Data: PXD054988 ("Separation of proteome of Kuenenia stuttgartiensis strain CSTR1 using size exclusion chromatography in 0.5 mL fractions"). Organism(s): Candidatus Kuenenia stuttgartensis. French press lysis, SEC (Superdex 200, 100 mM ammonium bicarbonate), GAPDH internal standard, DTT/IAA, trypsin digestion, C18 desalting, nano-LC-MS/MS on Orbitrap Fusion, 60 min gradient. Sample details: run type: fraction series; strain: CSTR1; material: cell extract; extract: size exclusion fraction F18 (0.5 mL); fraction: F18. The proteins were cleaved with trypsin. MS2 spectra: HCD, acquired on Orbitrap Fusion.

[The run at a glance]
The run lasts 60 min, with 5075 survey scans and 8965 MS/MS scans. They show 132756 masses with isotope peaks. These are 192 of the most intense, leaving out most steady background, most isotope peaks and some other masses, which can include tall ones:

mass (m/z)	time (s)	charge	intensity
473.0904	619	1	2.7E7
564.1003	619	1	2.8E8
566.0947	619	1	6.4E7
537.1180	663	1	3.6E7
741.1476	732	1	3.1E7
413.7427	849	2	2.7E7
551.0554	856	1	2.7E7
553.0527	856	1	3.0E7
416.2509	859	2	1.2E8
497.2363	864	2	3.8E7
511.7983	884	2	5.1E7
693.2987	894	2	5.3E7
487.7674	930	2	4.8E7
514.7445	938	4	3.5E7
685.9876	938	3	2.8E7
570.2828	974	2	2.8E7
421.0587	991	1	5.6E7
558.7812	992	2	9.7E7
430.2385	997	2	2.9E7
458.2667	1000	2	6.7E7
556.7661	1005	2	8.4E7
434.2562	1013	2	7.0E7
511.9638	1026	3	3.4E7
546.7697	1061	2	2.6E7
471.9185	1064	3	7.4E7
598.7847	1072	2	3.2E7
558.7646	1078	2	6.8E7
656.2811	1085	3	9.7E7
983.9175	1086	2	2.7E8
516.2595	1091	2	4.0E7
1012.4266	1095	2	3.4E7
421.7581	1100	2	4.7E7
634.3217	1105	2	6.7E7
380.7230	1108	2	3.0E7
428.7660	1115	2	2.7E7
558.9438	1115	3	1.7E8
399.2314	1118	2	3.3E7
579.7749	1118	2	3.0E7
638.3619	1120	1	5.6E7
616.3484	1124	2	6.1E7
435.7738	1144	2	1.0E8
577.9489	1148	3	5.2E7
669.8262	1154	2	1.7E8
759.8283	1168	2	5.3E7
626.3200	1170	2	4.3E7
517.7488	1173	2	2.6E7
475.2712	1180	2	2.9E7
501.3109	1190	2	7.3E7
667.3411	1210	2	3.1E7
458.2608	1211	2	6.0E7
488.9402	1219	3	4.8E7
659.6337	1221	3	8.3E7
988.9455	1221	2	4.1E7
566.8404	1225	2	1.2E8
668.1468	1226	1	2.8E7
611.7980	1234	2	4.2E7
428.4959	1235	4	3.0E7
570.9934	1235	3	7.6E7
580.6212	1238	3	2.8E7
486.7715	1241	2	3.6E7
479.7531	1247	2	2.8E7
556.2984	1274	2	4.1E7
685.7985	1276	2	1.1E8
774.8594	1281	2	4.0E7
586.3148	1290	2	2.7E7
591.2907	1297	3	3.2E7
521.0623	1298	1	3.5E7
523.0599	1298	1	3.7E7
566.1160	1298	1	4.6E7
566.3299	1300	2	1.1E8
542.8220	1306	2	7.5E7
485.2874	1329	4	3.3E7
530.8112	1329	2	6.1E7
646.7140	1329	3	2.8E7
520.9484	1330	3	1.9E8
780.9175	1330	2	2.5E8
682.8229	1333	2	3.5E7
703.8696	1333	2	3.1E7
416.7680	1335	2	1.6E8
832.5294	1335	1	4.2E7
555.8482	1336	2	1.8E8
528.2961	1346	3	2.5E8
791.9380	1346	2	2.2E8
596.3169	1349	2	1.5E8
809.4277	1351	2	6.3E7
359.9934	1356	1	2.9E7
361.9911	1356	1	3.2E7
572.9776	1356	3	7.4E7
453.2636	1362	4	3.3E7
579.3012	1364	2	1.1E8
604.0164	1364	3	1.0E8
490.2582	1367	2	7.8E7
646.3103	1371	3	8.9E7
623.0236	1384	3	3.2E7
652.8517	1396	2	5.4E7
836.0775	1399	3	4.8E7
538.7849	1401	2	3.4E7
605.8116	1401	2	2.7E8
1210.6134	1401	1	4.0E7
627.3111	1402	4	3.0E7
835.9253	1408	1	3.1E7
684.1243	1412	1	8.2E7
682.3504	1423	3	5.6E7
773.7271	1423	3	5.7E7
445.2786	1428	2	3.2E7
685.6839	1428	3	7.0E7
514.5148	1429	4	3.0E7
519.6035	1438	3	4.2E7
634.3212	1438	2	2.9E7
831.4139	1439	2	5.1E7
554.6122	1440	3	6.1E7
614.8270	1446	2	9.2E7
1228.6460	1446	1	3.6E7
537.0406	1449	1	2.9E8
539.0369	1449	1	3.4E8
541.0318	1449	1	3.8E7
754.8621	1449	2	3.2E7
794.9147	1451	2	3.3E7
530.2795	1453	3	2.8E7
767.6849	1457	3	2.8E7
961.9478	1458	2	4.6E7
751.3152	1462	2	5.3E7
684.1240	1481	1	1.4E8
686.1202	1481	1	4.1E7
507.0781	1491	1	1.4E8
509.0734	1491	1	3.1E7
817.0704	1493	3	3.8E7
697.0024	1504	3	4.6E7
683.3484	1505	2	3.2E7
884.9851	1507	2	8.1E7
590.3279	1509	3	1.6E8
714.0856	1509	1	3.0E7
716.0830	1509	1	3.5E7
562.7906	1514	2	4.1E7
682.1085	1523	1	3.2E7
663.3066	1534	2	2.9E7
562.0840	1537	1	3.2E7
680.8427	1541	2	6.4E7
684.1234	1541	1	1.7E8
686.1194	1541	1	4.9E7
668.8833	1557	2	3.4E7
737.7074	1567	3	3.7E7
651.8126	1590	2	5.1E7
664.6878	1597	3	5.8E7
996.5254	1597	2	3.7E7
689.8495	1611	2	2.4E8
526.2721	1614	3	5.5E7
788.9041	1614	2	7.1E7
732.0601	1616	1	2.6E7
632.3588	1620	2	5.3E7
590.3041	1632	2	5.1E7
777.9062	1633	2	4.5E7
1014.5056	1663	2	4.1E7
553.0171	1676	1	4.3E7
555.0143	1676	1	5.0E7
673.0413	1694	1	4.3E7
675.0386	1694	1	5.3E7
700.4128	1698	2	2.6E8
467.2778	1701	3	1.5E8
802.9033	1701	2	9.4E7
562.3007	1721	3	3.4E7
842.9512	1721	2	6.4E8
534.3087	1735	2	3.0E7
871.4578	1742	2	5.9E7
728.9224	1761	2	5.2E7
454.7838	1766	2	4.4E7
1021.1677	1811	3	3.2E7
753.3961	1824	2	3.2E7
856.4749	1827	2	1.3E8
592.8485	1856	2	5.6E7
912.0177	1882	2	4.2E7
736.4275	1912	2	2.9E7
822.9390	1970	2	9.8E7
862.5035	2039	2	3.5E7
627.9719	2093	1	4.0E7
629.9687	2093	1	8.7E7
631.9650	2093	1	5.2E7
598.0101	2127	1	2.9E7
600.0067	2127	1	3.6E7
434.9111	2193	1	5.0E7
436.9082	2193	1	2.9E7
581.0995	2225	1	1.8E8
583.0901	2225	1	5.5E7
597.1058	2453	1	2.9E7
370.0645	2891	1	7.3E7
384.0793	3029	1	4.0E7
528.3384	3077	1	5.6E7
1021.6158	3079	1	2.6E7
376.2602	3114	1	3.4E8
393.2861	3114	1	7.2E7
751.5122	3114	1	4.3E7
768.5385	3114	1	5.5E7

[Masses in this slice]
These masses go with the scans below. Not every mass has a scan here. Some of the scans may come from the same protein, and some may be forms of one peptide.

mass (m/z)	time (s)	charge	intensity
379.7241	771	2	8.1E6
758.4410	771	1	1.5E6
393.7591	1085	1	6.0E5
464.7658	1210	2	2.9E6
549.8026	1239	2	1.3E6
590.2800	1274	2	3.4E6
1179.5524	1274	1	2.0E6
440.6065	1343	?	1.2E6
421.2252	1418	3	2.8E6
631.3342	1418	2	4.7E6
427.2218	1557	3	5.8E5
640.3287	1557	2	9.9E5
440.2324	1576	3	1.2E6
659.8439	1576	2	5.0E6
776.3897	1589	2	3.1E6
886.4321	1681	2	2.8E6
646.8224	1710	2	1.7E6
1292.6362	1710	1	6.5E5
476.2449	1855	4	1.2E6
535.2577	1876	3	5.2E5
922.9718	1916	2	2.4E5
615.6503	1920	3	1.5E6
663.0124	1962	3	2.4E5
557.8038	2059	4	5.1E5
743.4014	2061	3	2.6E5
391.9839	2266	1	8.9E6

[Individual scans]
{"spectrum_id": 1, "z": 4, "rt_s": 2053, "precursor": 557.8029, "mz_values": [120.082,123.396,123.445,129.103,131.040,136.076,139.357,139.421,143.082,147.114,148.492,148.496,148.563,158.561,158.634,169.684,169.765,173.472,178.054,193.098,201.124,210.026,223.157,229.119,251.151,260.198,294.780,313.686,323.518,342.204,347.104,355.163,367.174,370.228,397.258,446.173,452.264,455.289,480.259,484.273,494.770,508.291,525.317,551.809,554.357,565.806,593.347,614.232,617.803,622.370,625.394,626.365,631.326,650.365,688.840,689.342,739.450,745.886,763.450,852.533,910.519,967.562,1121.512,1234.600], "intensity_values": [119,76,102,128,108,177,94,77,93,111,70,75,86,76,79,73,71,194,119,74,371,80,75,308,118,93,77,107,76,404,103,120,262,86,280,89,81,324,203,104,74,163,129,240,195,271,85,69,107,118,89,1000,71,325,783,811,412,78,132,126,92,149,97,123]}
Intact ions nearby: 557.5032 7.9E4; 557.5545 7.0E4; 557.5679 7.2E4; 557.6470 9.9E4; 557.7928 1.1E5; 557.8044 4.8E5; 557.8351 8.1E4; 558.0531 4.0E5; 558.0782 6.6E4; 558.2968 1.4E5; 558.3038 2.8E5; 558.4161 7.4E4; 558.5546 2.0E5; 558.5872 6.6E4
Fragment assignments: y1 +K = 147.114, y2 +I = 260.198, y3 +H = 397.258, y4 +Q = 525.317, y5 +T = 626.365, y5^2 = 313.686, y6 +L = 739.450, y6^2 = 370.228, y7 +L = 852.533, y8 +D = 967.562, b2 +AA = 143.082, b6 = 650.365, b7 +L = 763.450, b8 +F = 910.519, b9^2 +G = 484.273, b10^2 +Y = 565.806, b11^2 +M = 631.326, b12^2 +D = 688.840, y1-H2O = 129.103, y4-NH3 = 508.291, a6 = 622.370, internal-DL-CO = 201.124, internal-HL-CO = 223.157, internal-DL = 229.119, internal-HL = 251.151, internal-DLL = 342.204, internal-TQH = 367.174, internal-LTQH = 480.259, immonium F = 120.082, immonium Y = 136.076, b12^2 13C = 689.342
Sequences that fit: {"AAIKEHLFGYMDLLTQHIK": "99%"}
Protein: Hemerythrin HHE cation binding domain protein (KsCSTR_40340, Q1Q7N9, Kuenenia stuttgartiensis)

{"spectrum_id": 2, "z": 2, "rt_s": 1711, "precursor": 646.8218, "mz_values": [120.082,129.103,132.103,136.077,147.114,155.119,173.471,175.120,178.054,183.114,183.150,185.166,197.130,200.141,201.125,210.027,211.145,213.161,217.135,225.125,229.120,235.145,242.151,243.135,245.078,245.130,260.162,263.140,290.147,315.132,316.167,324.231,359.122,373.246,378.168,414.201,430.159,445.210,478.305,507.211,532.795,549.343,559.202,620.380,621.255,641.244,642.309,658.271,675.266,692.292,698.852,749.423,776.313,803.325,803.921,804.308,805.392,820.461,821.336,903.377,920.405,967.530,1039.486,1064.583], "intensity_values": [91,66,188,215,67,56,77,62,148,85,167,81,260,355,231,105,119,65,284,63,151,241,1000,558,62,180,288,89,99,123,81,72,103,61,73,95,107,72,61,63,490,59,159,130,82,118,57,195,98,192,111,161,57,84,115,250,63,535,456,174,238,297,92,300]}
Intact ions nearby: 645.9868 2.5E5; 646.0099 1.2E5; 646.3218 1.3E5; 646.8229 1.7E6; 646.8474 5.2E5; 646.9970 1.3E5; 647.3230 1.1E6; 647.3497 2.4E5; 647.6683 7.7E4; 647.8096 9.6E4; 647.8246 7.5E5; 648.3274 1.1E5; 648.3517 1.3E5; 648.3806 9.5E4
Fragment assignments: y1 +I = 132.103, y2 +Q = 260.162, y3 +I = 373.246, b2 +YV = 263.140, b3 +D = 378.168, b4 +E = 507.211, b5 +N = 621.255, b6 +A = 692.292, b7 +E = 821.336, b8 +V = 920.405, y2-H2O = 242.151, y2-NH3 = 243.135, b2-H2O = 245.130, b6-NH3 = 675.266, b7-H2O = 803.325, b7-NH3 = 804.308, b8-NH3 = 903.377, a2 = 235.145, internal-ENA = 315.132, internal-DEN = 359.122, internal-NAEV = 414.201, internal-DENA = 430.159, immonium Y = 136.077
Sequences that fit: {"YVDENAEVIQI": "99%"}
Protein: Hemerythrin HHE cation binding domain protein (KsCSTR_40340, Q1Q7N9, Kuenenia stuttgartiensis)

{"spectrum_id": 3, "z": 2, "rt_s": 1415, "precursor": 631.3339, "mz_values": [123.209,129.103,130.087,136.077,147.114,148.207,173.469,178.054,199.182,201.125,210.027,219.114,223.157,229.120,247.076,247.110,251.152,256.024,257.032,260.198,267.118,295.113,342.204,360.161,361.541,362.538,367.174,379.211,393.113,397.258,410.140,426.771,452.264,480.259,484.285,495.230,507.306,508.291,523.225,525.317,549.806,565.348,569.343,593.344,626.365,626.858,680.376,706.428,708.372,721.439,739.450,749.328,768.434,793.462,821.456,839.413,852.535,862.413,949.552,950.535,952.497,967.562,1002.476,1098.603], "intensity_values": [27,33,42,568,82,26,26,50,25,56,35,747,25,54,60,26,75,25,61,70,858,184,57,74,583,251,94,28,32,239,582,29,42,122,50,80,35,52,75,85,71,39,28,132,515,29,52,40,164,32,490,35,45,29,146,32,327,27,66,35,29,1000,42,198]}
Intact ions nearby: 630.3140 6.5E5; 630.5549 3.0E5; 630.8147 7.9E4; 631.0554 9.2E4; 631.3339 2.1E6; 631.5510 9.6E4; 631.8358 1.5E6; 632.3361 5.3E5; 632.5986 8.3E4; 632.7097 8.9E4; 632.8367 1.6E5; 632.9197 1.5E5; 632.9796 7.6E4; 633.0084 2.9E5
Against scan 1, this peptide measures about 966.53 Da lighter. The peaks in common include scan 1's y1, y2, y3, y4, y5, y6, y7 and y8.
Fragment assignments: y1 +K = 147.114, y2 +I = 260.198, y3 +H = 397.258, y4 +Q = 525.317, y5 +T = 626.365, y6 +L = 739.450, y7 +L = 852.535, y7^2 = 426.771, y8 +D = 967.562, y8^2 = 484.285, y9 +M = 1098.603, y9^2 = 549.806, b2 +YM = 295.113, b3 +D = 410.140, b4 +L = 523.225, b8 = 1002.476, y1-H2O = 129.103, y1-NH3 = 130.087, y4-H2O = 507.306, y4-NH3 = 508.291, y6-H2O = 721.439, y8-H2O = 949.552, y8-NH3 = 950.535, a2 = 267.118, a4 = 495.230, internal-DL-CO = 201.125, internal-HI-CO = 223.157, internal-DL = 229.120, internal-MD = 247.076, internal-HI = 251.152, internal-DLL = 342.204, internal-MDL = 360.161, internal-TQH = 367.174, internal-QHI = 379.211, internal-LTQH = 480.259, immonium Y = 136.077
Sequences that fit: {"YMDLLTQHIK": "99%"}
Protein: Hemerythrin HHE cation binding domain protein (KsCSTR_40340, Q1Q7N9, Kuenenia stuttgartiensis)

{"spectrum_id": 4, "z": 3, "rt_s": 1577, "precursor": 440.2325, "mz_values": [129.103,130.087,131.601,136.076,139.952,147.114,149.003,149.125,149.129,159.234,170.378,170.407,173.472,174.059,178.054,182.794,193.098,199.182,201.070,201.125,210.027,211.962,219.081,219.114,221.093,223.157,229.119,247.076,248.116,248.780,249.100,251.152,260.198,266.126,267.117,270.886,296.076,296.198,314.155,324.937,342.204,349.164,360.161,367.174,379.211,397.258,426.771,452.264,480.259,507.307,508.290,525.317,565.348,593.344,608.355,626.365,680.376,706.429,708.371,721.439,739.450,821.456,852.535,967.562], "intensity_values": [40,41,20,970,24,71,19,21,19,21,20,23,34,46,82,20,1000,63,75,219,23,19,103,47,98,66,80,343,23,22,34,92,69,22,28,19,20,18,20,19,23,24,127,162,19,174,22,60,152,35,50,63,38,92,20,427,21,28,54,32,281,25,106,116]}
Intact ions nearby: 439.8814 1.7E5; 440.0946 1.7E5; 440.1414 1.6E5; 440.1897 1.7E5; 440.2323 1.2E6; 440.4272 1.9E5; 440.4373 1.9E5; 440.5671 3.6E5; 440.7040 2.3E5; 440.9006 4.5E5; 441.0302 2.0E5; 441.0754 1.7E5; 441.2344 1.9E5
Relative to scan 3, this peptide measures about 57.02 Da heavier. Shared peaks include that scan's y2, y3, y4, y5, y6, y7, y7^2 and y8.
Fragment assignments: y1 +K = 147.114, y2 +I = 260.198, y3 +H = 397.258, y4 +Q = 525.317, y5 +T = 626.365, y6 +L = 739.450, y7 +L = 852.535, y7^2 = 426.771, y8 +D = 967.562, b2 +GY = 221.093, y1-H2O = 129.103, y1-NH3 = 130.087, y4-H2O = 507.307, y4-NH3 = 508.290, y5-H2O = 608.355, y6-H2O = 721.439, a2 = 193.098, internal-DL-CO = 201.125, internal-MD-CO = 219.081, internal-HI-CO = 223.157, internal-DL = 229.119, internal-MD = 247.076, internal-HI = 251.152, internal-QH = 266.126, internal-DLL = 342.204, internal-TQH-H2O = 349.164, internal-MDL = 360.161, internal-TQH = 367.174, internal-QHI = 379.211, internal-LTQH = 480.259, immonium Y = 136.076
Sequences that fit: {"GYMDLLTQHIK": "99%"}
Protein: Hemerythrin HHE cation binding domain protein (KsCSTR_40340, Q1Q7N9, Kuenenia stuttgartiensis)

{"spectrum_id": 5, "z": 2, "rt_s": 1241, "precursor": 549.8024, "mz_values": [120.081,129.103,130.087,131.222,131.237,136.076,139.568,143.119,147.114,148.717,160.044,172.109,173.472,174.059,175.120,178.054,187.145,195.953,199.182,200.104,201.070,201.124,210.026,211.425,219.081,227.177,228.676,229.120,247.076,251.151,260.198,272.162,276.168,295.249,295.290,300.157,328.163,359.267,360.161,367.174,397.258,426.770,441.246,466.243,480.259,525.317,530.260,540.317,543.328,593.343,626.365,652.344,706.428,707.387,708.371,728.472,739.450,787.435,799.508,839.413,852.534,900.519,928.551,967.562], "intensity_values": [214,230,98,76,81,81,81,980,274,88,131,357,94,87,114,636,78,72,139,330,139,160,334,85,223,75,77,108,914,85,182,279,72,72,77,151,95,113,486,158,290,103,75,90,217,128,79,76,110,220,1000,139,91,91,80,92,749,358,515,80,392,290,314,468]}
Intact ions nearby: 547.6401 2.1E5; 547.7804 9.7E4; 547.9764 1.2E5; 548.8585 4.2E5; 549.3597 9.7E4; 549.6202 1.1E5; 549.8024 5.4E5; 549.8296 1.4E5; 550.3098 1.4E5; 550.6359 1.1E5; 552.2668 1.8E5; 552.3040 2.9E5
Compared with scan 3, this peptide measures about 163.06 Da lighter. Shared peaks include scan 3's y2, y3, y4, y5, y6, y7, y7^2 and y8. Moved by the same mass: that scan's b3 to 247.076 (b2 here), b4 to 360.161 (b3 here), b8 to 839.413 (b7 here).
Fragment assignments: y1 +K = 147.114, y2 +I = 260.198, y3 +H = 397.258, y4 +Q = 525.317, y5 +T = 626.365, y6 +L = 739.450, y7 +L = 852.534, y7^2 = 426.770, y8 +D = 967.562, b2 +MD = 247.076, b3 +L = 360.161, b7 = 839.413, y1-H2O = 129.103, y1-NH3 = 130.087, a2 = 219.081, internal-TQH = 367.174, internal-LTQH = 480.259
Sequences that fit: {"MDLLTQHIK": "99%"}
Protein: Hemerythrin HHE cation binding domain protein (KsCSTR_40340, Q1Q7N9, Kuenenia stuttgartiensis)

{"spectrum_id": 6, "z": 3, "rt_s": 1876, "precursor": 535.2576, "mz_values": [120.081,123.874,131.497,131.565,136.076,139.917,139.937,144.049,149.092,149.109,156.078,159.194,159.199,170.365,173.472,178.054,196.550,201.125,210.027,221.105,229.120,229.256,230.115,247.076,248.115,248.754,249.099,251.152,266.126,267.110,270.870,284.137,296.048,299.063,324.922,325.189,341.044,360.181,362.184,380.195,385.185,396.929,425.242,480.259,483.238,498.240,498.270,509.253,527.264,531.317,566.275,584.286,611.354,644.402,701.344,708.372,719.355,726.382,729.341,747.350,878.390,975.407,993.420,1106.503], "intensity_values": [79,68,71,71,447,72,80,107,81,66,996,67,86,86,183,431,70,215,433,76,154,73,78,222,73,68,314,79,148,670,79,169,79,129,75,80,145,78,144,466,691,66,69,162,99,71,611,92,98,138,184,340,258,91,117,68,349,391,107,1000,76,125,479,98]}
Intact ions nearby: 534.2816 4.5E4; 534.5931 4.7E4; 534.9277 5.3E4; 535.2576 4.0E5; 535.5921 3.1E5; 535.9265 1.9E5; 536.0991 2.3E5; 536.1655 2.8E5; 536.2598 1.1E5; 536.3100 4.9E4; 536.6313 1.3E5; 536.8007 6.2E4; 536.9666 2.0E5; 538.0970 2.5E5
Fragment assignments: y1 +H = 156.078, y2 +Q = 284.137, y3 +T = 385.185, y4 +L = 498.270, y5 +L = 611.354, y6 +D = 726.382, b2 +EH = 267.110, b3 +L = 380.195, b4 +F = 527.264, b5 +G = 584.286, b6 +Y = 747.350, b7 +M = 878.390, b8 +D = 993.420, b9 +L = 1106.503, y2-H2O = 266.126, y4-H2O = 480.259, y6-H2O = 708.372, b2-H2O = 249.099, b3-H2O = 362.184, b4-H2O = 509.253, b5-H2O = 566.275, b6-H2O = 729.341, b8-H2O = 975.407, a6 = 719.355, internal-DL-CO = 201.125, internal-DL = 229.120, internal-TQ = 230.115, internal-MD = 247.076, internal-HL = 251.152, immonium F = 120.081, immonium Y = 136.076
Sequences that fit: {"EHLFGYMDLLTQH": "99%"}
Protein: Hemerythrin HHE cation binding domain protein (KsCSTR_40340, Q1Q7N9, Kuenenia stuttgartiensis)

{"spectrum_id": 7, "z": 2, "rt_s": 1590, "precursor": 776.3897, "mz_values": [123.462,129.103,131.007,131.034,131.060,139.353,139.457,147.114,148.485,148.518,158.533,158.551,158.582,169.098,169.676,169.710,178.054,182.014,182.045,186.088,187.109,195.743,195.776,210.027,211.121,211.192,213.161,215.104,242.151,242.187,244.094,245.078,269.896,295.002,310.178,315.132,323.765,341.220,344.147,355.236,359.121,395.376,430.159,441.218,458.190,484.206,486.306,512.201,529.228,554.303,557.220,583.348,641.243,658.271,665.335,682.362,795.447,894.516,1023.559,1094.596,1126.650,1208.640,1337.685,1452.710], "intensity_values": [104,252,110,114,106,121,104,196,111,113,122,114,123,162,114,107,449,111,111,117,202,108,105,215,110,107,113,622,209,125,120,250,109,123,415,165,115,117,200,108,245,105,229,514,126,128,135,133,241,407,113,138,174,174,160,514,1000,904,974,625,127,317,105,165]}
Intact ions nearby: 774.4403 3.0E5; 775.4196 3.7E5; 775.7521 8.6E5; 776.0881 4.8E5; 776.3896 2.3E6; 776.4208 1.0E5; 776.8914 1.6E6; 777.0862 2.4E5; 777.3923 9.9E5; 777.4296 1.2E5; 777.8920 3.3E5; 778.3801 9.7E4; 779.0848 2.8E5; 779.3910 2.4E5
Fragment assignments: y1 +K = 147.114, y2 +Y = 310.178, y3 +M = 441.218, y4 +I = 554.303, y5 +Q = 682.362, y6 +I = 795.447, y7 +V = 894.516, y8 +E = 1023.559, y9 +A = 1094.596, y10 +N = 1208.640, y11 +E = 1337.685, y12 +D = 1452.710, b2 +VD = 215.104, b3 +E = 344.147, b4 +N = 458.190, b5 +A = 529.228, b6 +E = 658.271, y1-H2O = 129.103, y5-NH3 = 665.335, b5-NH3 = 512.201, b6-NH3 = 641.243, a2 = 187.109, internal-NA = 186.088, internal-VI = 213.161, internal-IQ = 242.151, internal-EN = 244.094, internal-DE = 245.078, internal-ENA = 315.132, internal-VIQ = 341.220, internal-IQI = 355.236, internal-DEN = 359.121, internal-DENA = 430.159
Sequences that fit: {"VDENAEVIQIMYK": "99%"}
Protein: Hemerythrin HHE cation binding domain protein (KsCSTR_40340, Q1Q7N9, Kuenenia stuttgartiensis)

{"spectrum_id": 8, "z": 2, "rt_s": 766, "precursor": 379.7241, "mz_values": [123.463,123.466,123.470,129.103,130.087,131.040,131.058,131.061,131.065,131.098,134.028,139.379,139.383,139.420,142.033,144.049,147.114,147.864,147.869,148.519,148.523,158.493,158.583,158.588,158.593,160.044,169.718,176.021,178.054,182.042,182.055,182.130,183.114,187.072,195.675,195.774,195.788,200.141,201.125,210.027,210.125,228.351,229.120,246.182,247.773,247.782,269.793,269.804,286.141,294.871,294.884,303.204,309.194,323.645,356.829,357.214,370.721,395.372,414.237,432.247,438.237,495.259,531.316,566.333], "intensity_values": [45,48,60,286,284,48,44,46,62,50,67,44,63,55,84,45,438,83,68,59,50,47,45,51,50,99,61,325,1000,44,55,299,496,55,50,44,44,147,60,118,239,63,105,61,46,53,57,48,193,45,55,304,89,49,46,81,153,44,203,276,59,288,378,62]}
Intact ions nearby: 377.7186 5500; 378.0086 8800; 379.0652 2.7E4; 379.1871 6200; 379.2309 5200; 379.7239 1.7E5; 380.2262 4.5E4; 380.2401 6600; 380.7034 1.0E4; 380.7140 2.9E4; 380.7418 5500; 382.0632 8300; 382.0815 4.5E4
Fragment assignments: y1 +K = 147.114, y2 +V = 246.182, y3 +G = 303.204, y4 +E = 432.247, y5 +V = 531.316, y1-H2O = 129.103, y1-NH3 = 130.087, y4-H2O = 414.237, b2-H2O = 210.125, b3-H2O = 309.194, b4-H2O = 438.237, b5-H2O = 495.259, a2 = 200.141, precursor-H2O^2 = 370.721, internal-VEG = 286.141
Sequences that fit: {"QVVEGVK": "99%"}
Protein: Hemerythrin HHE cation binding domain protein (KsCSTR_40340, Q1Q7N9, Kuenenia stuttgartiensis)

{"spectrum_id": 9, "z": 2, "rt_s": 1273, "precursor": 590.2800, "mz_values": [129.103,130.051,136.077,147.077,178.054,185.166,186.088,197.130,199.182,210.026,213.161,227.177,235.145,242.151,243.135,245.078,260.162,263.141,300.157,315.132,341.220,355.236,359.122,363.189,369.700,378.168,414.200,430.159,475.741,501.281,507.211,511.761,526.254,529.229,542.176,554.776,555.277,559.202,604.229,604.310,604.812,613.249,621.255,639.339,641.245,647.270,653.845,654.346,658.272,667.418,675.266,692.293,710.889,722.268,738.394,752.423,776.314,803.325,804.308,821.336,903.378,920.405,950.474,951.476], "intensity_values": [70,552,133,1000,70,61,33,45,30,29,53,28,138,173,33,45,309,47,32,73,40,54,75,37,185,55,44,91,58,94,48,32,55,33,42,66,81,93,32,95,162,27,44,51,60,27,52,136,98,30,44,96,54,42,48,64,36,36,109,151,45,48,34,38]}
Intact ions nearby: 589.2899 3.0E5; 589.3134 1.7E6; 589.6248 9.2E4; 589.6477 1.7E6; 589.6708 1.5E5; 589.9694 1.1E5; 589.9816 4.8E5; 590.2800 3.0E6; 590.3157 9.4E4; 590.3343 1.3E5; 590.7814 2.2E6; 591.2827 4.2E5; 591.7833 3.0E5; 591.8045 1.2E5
Compared with scan 2, the neutral mass is about 113.08 Da lighter. Recurring here: that scan's b2, b3, b4, b5, b6, b7 and b8. Moved by the same mass: scan 2's y2 to 147.077 (y1 here), y3 to 260.162 (y2 here).
Fragment assignments: y1 +Q = 147.077, y2 +I = 260.162, b2 +YV = 263.141, b3 +D = 378.168, b4 +E = 507.211, b5 +N = 621.255, b6 +A = 692.293, b7 +E = 821.336, b8 +V = 920.405, y1-NH3 = 130.051, y2-H2O = 242.151, y2-NH3 = 243.135, y3-H2O = 341.220, b5-NH3 = 604.229, b6-NH3 = 675.266, b7-H2O = 803.325, b7-NH3 = 804.308, b8-NH3 = 903.378, a2 = 235.145, internal-VI-CO = 185.166, internal-NA = 186.088, internal-VI = 213.161, internal-DE = 245.078, internal-AEV = 300.157, internal-ENA = 315.132, internal-DEN = 359.122, internal-NAEV = 414.200, internal-DENA = 430.159, immonium Y = 136.077
Sequences that fit: {"YVDENAEVIQ": "99%"}
Protein: Hemerythrin HHE cation binding domain protein (KsCSTR_40340, Q1Q7N9, Kuenenia stuttgartiensis)

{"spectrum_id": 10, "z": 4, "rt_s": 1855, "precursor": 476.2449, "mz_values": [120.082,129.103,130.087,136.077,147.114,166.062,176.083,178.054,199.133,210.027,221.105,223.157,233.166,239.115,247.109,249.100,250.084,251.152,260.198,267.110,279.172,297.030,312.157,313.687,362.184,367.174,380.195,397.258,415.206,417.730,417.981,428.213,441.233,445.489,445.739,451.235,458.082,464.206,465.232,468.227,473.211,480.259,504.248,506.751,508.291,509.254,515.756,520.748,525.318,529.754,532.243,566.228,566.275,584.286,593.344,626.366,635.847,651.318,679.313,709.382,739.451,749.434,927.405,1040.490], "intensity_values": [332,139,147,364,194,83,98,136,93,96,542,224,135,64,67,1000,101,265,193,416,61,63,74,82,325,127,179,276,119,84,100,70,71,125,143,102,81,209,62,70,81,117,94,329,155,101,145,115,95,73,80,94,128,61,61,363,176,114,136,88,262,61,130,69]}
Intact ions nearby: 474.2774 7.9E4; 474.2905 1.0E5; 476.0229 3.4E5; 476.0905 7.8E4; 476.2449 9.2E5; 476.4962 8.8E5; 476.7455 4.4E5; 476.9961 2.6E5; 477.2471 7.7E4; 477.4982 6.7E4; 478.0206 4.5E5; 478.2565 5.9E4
Fragment assignments: none made
Sequences that fit: no peptide assigned

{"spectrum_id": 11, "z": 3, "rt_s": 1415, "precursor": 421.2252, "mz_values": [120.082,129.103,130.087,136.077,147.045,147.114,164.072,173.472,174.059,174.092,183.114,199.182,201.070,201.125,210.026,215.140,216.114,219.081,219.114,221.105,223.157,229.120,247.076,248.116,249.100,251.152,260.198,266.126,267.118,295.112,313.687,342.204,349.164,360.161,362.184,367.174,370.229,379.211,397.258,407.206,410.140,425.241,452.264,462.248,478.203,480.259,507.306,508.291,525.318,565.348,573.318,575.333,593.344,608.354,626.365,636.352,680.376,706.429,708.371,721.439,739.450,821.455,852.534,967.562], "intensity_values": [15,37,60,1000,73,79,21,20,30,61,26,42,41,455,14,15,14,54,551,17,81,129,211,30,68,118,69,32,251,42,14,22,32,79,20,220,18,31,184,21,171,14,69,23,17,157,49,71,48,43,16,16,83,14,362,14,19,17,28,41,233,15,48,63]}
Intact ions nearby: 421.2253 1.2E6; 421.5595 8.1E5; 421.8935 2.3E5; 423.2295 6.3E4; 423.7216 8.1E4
The same neutral mass as scan 3, at another charge and at about the same time. Recurring here: that scan's y1, y2, y3, y4, y5, y6, y7 and y8.
Fragment assignments: y1 +K = 147.114, y2 +I = 260.198, y3 +H = 397.258, y4 +Q = 525.318, y5 +T = 626.365, y5^2 = 313.687, y6 +L = 739.450, y6^2 = 370.229, y7 +L = 852.534, y8 +D = 967.562, b2 +YM = 295.112, b3 +D = 410.140, y1-H2O = 129.103, y1-NH3 = 130.087, y4-H2O = 507.306, y4-NH3 = 508.291, y5-H2O = 608.354, y6-H2O = 721.439, a2 = 267.118, internal-DL-CO = 201.125, internal-LT = 215.140, internal-MD-CO = 219.081, internal-HI-CO = 223.157, internal-DL = 229.120, internal-MD = 247.076, internal-HI = 251.152, internal-QH = 266.126, internal-DLL = 342.204, internal-TQH-H2O = 349.164, internal-MDL = 360.161, internal-TQH = 367.174, internal-QHI = 379.211, internal-LTQH = 480.259, immonium Y = 136.077
Sequences that fit: {"YMDLLTQHIK": "99%"}
Protein: Hemerythrin HHE cation binding domain protein (KsCSTR_40340, Q1Q7N9, Kuenenia stuttgartiensis)

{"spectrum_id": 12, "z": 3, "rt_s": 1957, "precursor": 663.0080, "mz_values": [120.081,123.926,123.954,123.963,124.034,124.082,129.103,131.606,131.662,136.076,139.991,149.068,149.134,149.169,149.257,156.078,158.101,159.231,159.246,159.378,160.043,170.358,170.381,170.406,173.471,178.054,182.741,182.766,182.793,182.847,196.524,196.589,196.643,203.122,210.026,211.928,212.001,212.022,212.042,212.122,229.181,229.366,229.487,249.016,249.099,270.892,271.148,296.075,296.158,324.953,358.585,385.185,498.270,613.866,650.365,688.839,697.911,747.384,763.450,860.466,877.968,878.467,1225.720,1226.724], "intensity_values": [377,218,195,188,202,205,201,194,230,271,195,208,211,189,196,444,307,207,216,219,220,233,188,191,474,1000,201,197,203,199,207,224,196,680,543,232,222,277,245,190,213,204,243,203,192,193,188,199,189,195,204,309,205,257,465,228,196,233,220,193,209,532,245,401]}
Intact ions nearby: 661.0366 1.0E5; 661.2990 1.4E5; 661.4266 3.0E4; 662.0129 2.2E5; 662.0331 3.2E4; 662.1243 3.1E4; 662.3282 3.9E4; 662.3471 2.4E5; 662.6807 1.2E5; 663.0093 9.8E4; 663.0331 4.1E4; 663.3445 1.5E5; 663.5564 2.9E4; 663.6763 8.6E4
Relative to scan 1, the neutral mass is about 241.18 Da lighter. The peaks in common include scan 1's b6, b7 and b12^2. Moved by the same mass: scan 1's y3 to 156.078 (y1 here), y5 to 385.185 (y3 here), y6 to 498.270 (y4 here).
Fragment assignments: y1 +H = 156.078, y3 +TQ = 385.185, y4 +L = 498.270, b6 = 650.365, b7 +L = 763.450, b12^2 = 688.839, immonium F = 120.081, immonium Y = 136.076
Sequences that fit: {"AAIKEHLFGYMDLLTQH": "80%", "other": "20%"}
Protein: Hemerythrin HHE cation binding domain protein (KsCSTR_40340, Q1Q7N9, Kuenenia stuttgartiensis), if the peptide is right

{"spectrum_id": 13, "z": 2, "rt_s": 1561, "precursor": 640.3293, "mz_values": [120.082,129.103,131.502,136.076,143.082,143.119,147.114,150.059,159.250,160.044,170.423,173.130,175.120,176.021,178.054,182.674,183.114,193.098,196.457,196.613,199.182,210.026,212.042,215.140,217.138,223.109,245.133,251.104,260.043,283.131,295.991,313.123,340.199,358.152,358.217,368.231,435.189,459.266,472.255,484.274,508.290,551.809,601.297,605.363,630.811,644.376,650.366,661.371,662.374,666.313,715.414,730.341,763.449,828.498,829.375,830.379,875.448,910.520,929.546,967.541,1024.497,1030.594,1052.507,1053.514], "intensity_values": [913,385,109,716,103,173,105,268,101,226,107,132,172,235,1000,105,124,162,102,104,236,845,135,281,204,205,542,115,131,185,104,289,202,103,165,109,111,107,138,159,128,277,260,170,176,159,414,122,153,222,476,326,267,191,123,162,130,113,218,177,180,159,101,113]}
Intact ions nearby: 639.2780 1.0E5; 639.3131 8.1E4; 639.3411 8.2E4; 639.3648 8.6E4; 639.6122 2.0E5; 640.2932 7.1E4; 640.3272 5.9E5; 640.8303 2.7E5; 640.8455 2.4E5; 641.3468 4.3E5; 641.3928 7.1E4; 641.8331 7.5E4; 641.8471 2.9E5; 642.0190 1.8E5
Against scan 1, this peptide measures about 948.54 Da lighter. Recurring here: scan 1's b2, b6, b7, b8 and b9^2.
Fragment assignments: y1 +M = 150.059, y2 +Y = 313.123, y8 = 1024.497, b2 +AA = 143.082, b6 = 650.366, b7 +L = 763.449, b8 +F = 910.520, b9 +G = 967.541, b9^2 = 484.274, internal-IKEH = 508.290, immonium F = 120.082, immonium Y = 136.076
Sequences that fit: {"AAIKEHLFGYM": "99%"}
Protein: Hemerythrin HHE cation binding domain protein (KsCSTR_40340, Q1Q7N9, Kuenenia stuttgartiensis)

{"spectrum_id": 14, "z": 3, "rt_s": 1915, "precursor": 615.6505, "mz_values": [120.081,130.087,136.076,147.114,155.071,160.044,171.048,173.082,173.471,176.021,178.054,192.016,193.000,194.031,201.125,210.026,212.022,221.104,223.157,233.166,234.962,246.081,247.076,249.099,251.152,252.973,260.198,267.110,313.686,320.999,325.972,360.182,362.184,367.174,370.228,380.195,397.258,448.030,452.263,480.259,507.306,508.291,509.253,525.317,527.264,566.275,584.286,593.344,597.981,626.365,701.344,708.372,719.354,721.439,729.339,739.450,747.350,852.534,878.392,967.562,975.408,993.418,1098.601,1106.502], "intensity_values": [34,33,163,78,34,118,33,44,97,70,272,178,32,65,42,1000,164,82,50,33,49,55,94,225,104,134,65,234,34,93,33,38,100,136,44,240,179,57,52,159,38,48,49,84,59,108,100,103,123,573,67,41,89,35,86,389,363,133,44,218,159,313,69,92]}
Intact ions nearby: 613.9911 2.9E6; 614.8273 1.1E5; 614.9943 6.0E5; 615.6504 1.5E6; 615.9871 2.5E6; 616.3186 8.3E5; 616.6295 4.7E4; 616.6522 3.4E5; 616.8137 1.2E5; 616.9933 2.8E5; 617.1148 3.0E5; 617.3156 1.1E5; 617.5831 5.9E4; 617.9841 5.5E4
Against scan 6, the neutral mass is about 241.18 Da heavier. Shared peaks include that scan's b2, b3, b4, b5, b6, b7, b8 and b9. Shifted by that mass: scan 6's y1 to 397.258 (y3 here), y2 to 525.317 (y4 here), y3 to 626.365 (y5 here), y4 to 739.450 (y6 here), y5 to 852.534 (y7 here).
Fragment assignments: y1 +K = 147.114, y2 +I = 260.198, y3 +H = 397.258, y4 +Q = 525.317, y5 +T = 626.365, y5^2 = 313.686, y6 +L = 739.450, y6^2 = 370.228, y7 +L = 852.534, y8 +D = 967.562, y9 +M = 1098.601, b2 +EH = 267.110, b3 +L = 380.195, b4 +F = 527.264, b5 +G = 584.286, b6 +Y = 747.350, b7 +M = 878.392, b8 +D = 993.418, b9 +L = 1106.502, y1-NH3 = 130.087, y4-H2O = 507.306, y4-NH3 = 508.291, y6-H2O = 721.439, b2-H2O = 249.099, b3-H2O = 362.184, b4-H2O = 509.253, b5-H2O = 566.275, b6-H2O = 729.339, b8-H2O = 975.408, a6 = 719.354, internal-HL-CO = 223.157, internal-MD = 247.076, internal-HL = 251.152, internal-TQH = 367.174, internal-LTQH = 480.259, immonium F = 120.081, immonium Y = 136.076
Sequences that fit: {"EHLFGYMDLLTQHIK": "99%"}
Protein: Hemerythrin HHE cation binding domain protein (KsCSTR_40340, Q1Q7N9, Kuenenia stuttgartiensis)

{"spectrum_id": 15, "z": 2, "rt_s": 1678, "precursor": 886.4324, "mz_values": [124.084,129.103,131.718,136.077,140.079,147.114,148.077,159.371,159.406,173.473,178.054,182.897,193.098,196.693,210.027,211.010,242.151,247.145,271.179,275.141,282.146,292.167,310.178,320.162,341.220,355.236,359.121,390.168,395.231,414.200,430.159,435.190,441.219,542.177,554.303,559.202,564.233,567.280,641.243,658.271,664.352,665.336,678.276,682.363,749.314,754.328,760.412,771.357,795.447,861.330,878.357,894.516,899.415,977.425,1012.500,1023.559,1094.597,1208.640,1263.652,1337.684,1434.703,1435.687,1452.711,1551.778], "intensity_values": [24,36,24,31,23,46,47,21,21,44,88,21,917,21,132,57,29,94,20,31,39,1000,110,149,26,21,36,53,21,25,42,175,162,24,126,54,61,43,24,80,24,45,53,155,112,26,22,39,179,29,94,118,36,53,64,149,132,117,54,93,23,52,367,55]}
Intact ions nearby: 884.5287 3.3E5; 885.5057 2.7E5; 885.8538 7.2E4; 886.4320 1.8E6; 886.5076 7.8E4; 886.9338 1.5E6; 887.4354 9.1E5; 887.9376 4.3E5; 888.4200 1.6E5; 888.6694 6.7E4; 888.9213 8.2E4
Against scan 7, this peptide measures about 220.09 Da heavier. Recurring here: that scan's y5, y6, y7, y8, y9, y10, y11 and y12. Shifted by that mass: that scan's b2 to 435.190 (b3 here), b3 to 564.233 (b4 here), b4 to 678.276 (b5 here), b5 to 749.314 (b6 here), b6 to 878.357 (b7 here).
Fragment assignments: y1 +K = 147.114, y2 +Y = 310.178, y3 +M = 441.219, y4 +I = 554.303, y5 +Q = 682.363, y6 +I = 795.447, y7 +V = 894.516, y8 +E = 1023.559, y9 +A = 1094.597, y10 +N = 1208.640, y11 +E = 1337.684, y12 +D = 1452.711, y13 +V = 1551.778, b2 +[Carbamidomethyl]-YV = 320.162, b3 +D = 435.190, b4 +E = 564.233, b5 +N = 678.276, b6 +A = 749.314, b7 +E = 878.357, b8 +V = 977.425, y1-H2O = 129.103, y5-NH3 = 665.336, y12-H2O = 1434.703, y12-NH3 = 1435.687, b7-NH3 = 861.330, a1 = 193.098, a2 = 292.167, internal-IQ = 242.151, internal-VIQ = 341.220, internal-IQI = 355.236, internal-DEN = 359.121, internal-NAEV = 414.200, internal-DENA = 430.159, immonium Y = 136.077
Sequences that fit: {"[Carbamidomethyl]-YVDENAEVIQIMYK": "70%", "other": "30%"}
Protein: Hemerythrin HHE cation binding domain protein (KsCSTR_40340, Q1Q7N9, Kuenenia stuttgartiensis), if the peptide is right

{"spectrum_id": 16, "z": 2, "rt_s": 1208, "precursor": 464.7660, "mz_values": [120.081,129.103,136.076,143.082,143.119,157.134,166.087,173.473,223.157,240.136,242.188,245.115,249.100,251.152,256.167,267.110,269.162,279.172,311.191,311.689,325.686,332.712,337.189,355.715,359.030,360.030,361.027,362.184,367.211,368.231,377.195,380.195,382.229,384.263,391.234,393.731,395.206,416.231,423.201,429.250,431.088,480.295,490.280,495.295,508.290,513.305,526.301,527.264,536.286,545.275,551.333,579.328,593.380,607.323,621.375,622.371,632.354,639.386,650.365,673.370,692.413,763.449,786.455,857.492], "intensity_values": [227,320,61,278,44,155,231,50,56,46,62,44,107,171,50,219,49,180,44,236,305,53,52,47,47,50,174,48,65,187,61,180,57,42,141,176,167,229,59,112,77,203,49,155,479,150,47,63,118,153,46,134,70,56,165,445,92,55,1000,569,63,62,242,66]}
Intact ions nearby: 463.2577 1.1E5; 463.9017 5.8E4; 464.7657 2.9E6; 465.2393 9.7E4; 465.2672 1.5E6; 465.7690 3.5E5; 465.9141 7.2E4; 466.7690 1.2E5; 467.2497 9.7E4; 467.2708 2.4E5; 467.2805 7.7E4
Compared with scan 13, this peptide measures about 351.13 Da lighter. The peaks in common include scan 13's b2, b6 and b7. Shifted by that mass: scan 13's y8 to 673.370 (y5 here).
Fragment assignments: y1 +F = 166.087, y2 +L = 279.172, y3 +H = 416.231, y4 +E = 545.275, y5 +K = 673.370, y5^2 = 337.189, y6 +I = 786.455, y6^2 = 393.731, y7 +A = 857.492, y7^2 = 429.250, b2 +AA = 143.082, b3 +I = 256.167, b4 +K = 384.263, b5 +E = 513.305, b6 +H = 650.365, b6^2 = 325.686, b7 +L = 763.449, b7^2 = 382.229, y4-H2O = 527.264, b5-H2O = 495.295, b6-H2O = 632.354, a6 = 622.371, internal-HL-CO = 223.157, internal-IK = 242.188, internal-EH-H2O = 249.100, internal-HL = 251.152, internal-EH = 267.110, internal-EHL-H2O = 362.184, internal-KEH-H2O = 377.195, internal-EHL = 380.195, internal-KEH = 395.206, internal-IKEH = 508.290, immonium F = 120.081
Sequences that fit: {"AAIKEHLF": "99%"}
Protein: Hemerythrin HHE cation binding domain protein (KsCSTR_40340, Q1Q7N9, Kuenenia stuttgartiensis)

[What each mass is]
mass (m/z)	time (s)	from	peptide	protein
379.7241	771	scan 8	QVVEGVK	Hemerythrin HHE cation binding domain protein (Q1Q7N9)
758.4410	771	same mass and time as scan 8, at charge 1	QVVEGVK	Hemerythrin HHE cation binding domain protein (Q1Q7N9)
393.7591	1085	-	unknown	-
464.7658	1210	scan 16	AAIKEHLF	Hemerythrin HHE cation binding domain protein (Q1Q7N9)
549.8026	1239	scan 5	MDLLTQHIK	Hemerythrin HHE cation binding domain protein (Q1Q7N9)
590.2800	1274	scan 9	YVDENAEVIQ	Hemerythrin HHE cation binding domain protein (Q1Q7N9)
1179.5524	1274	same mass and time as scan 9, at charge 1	YVDENAEVIQ	Hemerythrin HHE cation binding domain protein (Q1Q7N9)
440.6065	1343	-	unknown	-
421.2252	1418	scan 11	YMDLLTQHIK	Hemerythrin HHE cation binding domain protein (Q1Q7N9)
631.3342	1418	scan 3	YMDLLTQHIK	Hemerythrin HHE cation binding domain protein (Q1Q7N9)
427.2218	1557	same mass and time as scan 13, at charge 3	AAIKEHLFGYM	Hemerythrin HHE cation binding domain protein (Q1Q7N9)
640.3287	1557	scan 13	AAIKEHLFGYM	Hemerythrin HHE cation binding domain protein (Q1Q7N9)
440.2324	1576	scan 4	GYMDLLTQHIK	Hemerythrin HHE cation binding domain protein (Q1Q7N9)
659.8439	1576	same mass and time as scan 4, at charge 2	GYMDLLTQHIK	Hemerythrin HHE cation binding domain protein (Q1Q7N9)
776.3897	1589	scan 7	VDENAEVIQIMYK	Hemerythrin HHE cation binding domain protein (Q1Q7N9)
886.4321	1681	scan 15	[Carbamidomethyl]-YVDENAEVIQIMYK (uncertain)	Hemerythrin HHE cation binding domain protein (Q1Q7N9), if the peptide is right
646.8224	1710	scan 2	YVDENAEVIQI	Hemerythrin HHE cation binding domain protein (Q1Q7N9)
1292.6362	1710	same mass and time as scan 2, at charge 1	YVDENAEVIQI	Hemerythrin HHE cation binding domain protein (Q1Q7N9)
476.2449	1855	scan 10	unknown	-
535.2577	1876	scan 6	EHLFGYMDLLTQH	Hemerythrin HHE cation binding domain protein (Q1Q7N9)
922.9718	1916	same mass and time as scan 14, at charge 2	EHLFGYMDLLTQHIK	Hemerythrin HHE cation binding domain protein (Q1Q7N9)
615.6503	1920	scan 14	EHLFGYMDLLTQHIK	Hemerythrin HHE cation binding domain protein (Q1Q7N9)
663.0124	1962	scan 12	AAIKEHLFGYMDLLTQH (uncertain)	Hemerythrin HHE cation binding domain protein (Q1Q7N9), if the peptide is right
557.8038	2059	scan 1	AAIKEHLFGYMDLLTQHIK	Hemerythrin HHE cation binding domain protein (Q1Q7N9)
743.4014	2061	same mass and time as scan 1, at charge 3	AAIKEHLFGYMDLLTQHIK	Hemerythrin HHE cation binding domain protein (Q1Q7N9)
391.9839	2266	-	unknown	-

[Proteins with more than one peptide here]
- Scans 1, 2, 3, 4, 5, 6, 7, 8, 9, 11, 13, 14 and 16: 12 peptides of Hemerythrin HHE cation binding domain protein (KsCSTR_40340, Q1Q7N9, Kuenenia stuttgartiensis). These scans cover residues 154-167, 178-184 and 189-207 of its 265 residues. Scans 12 and 15 may belong here too.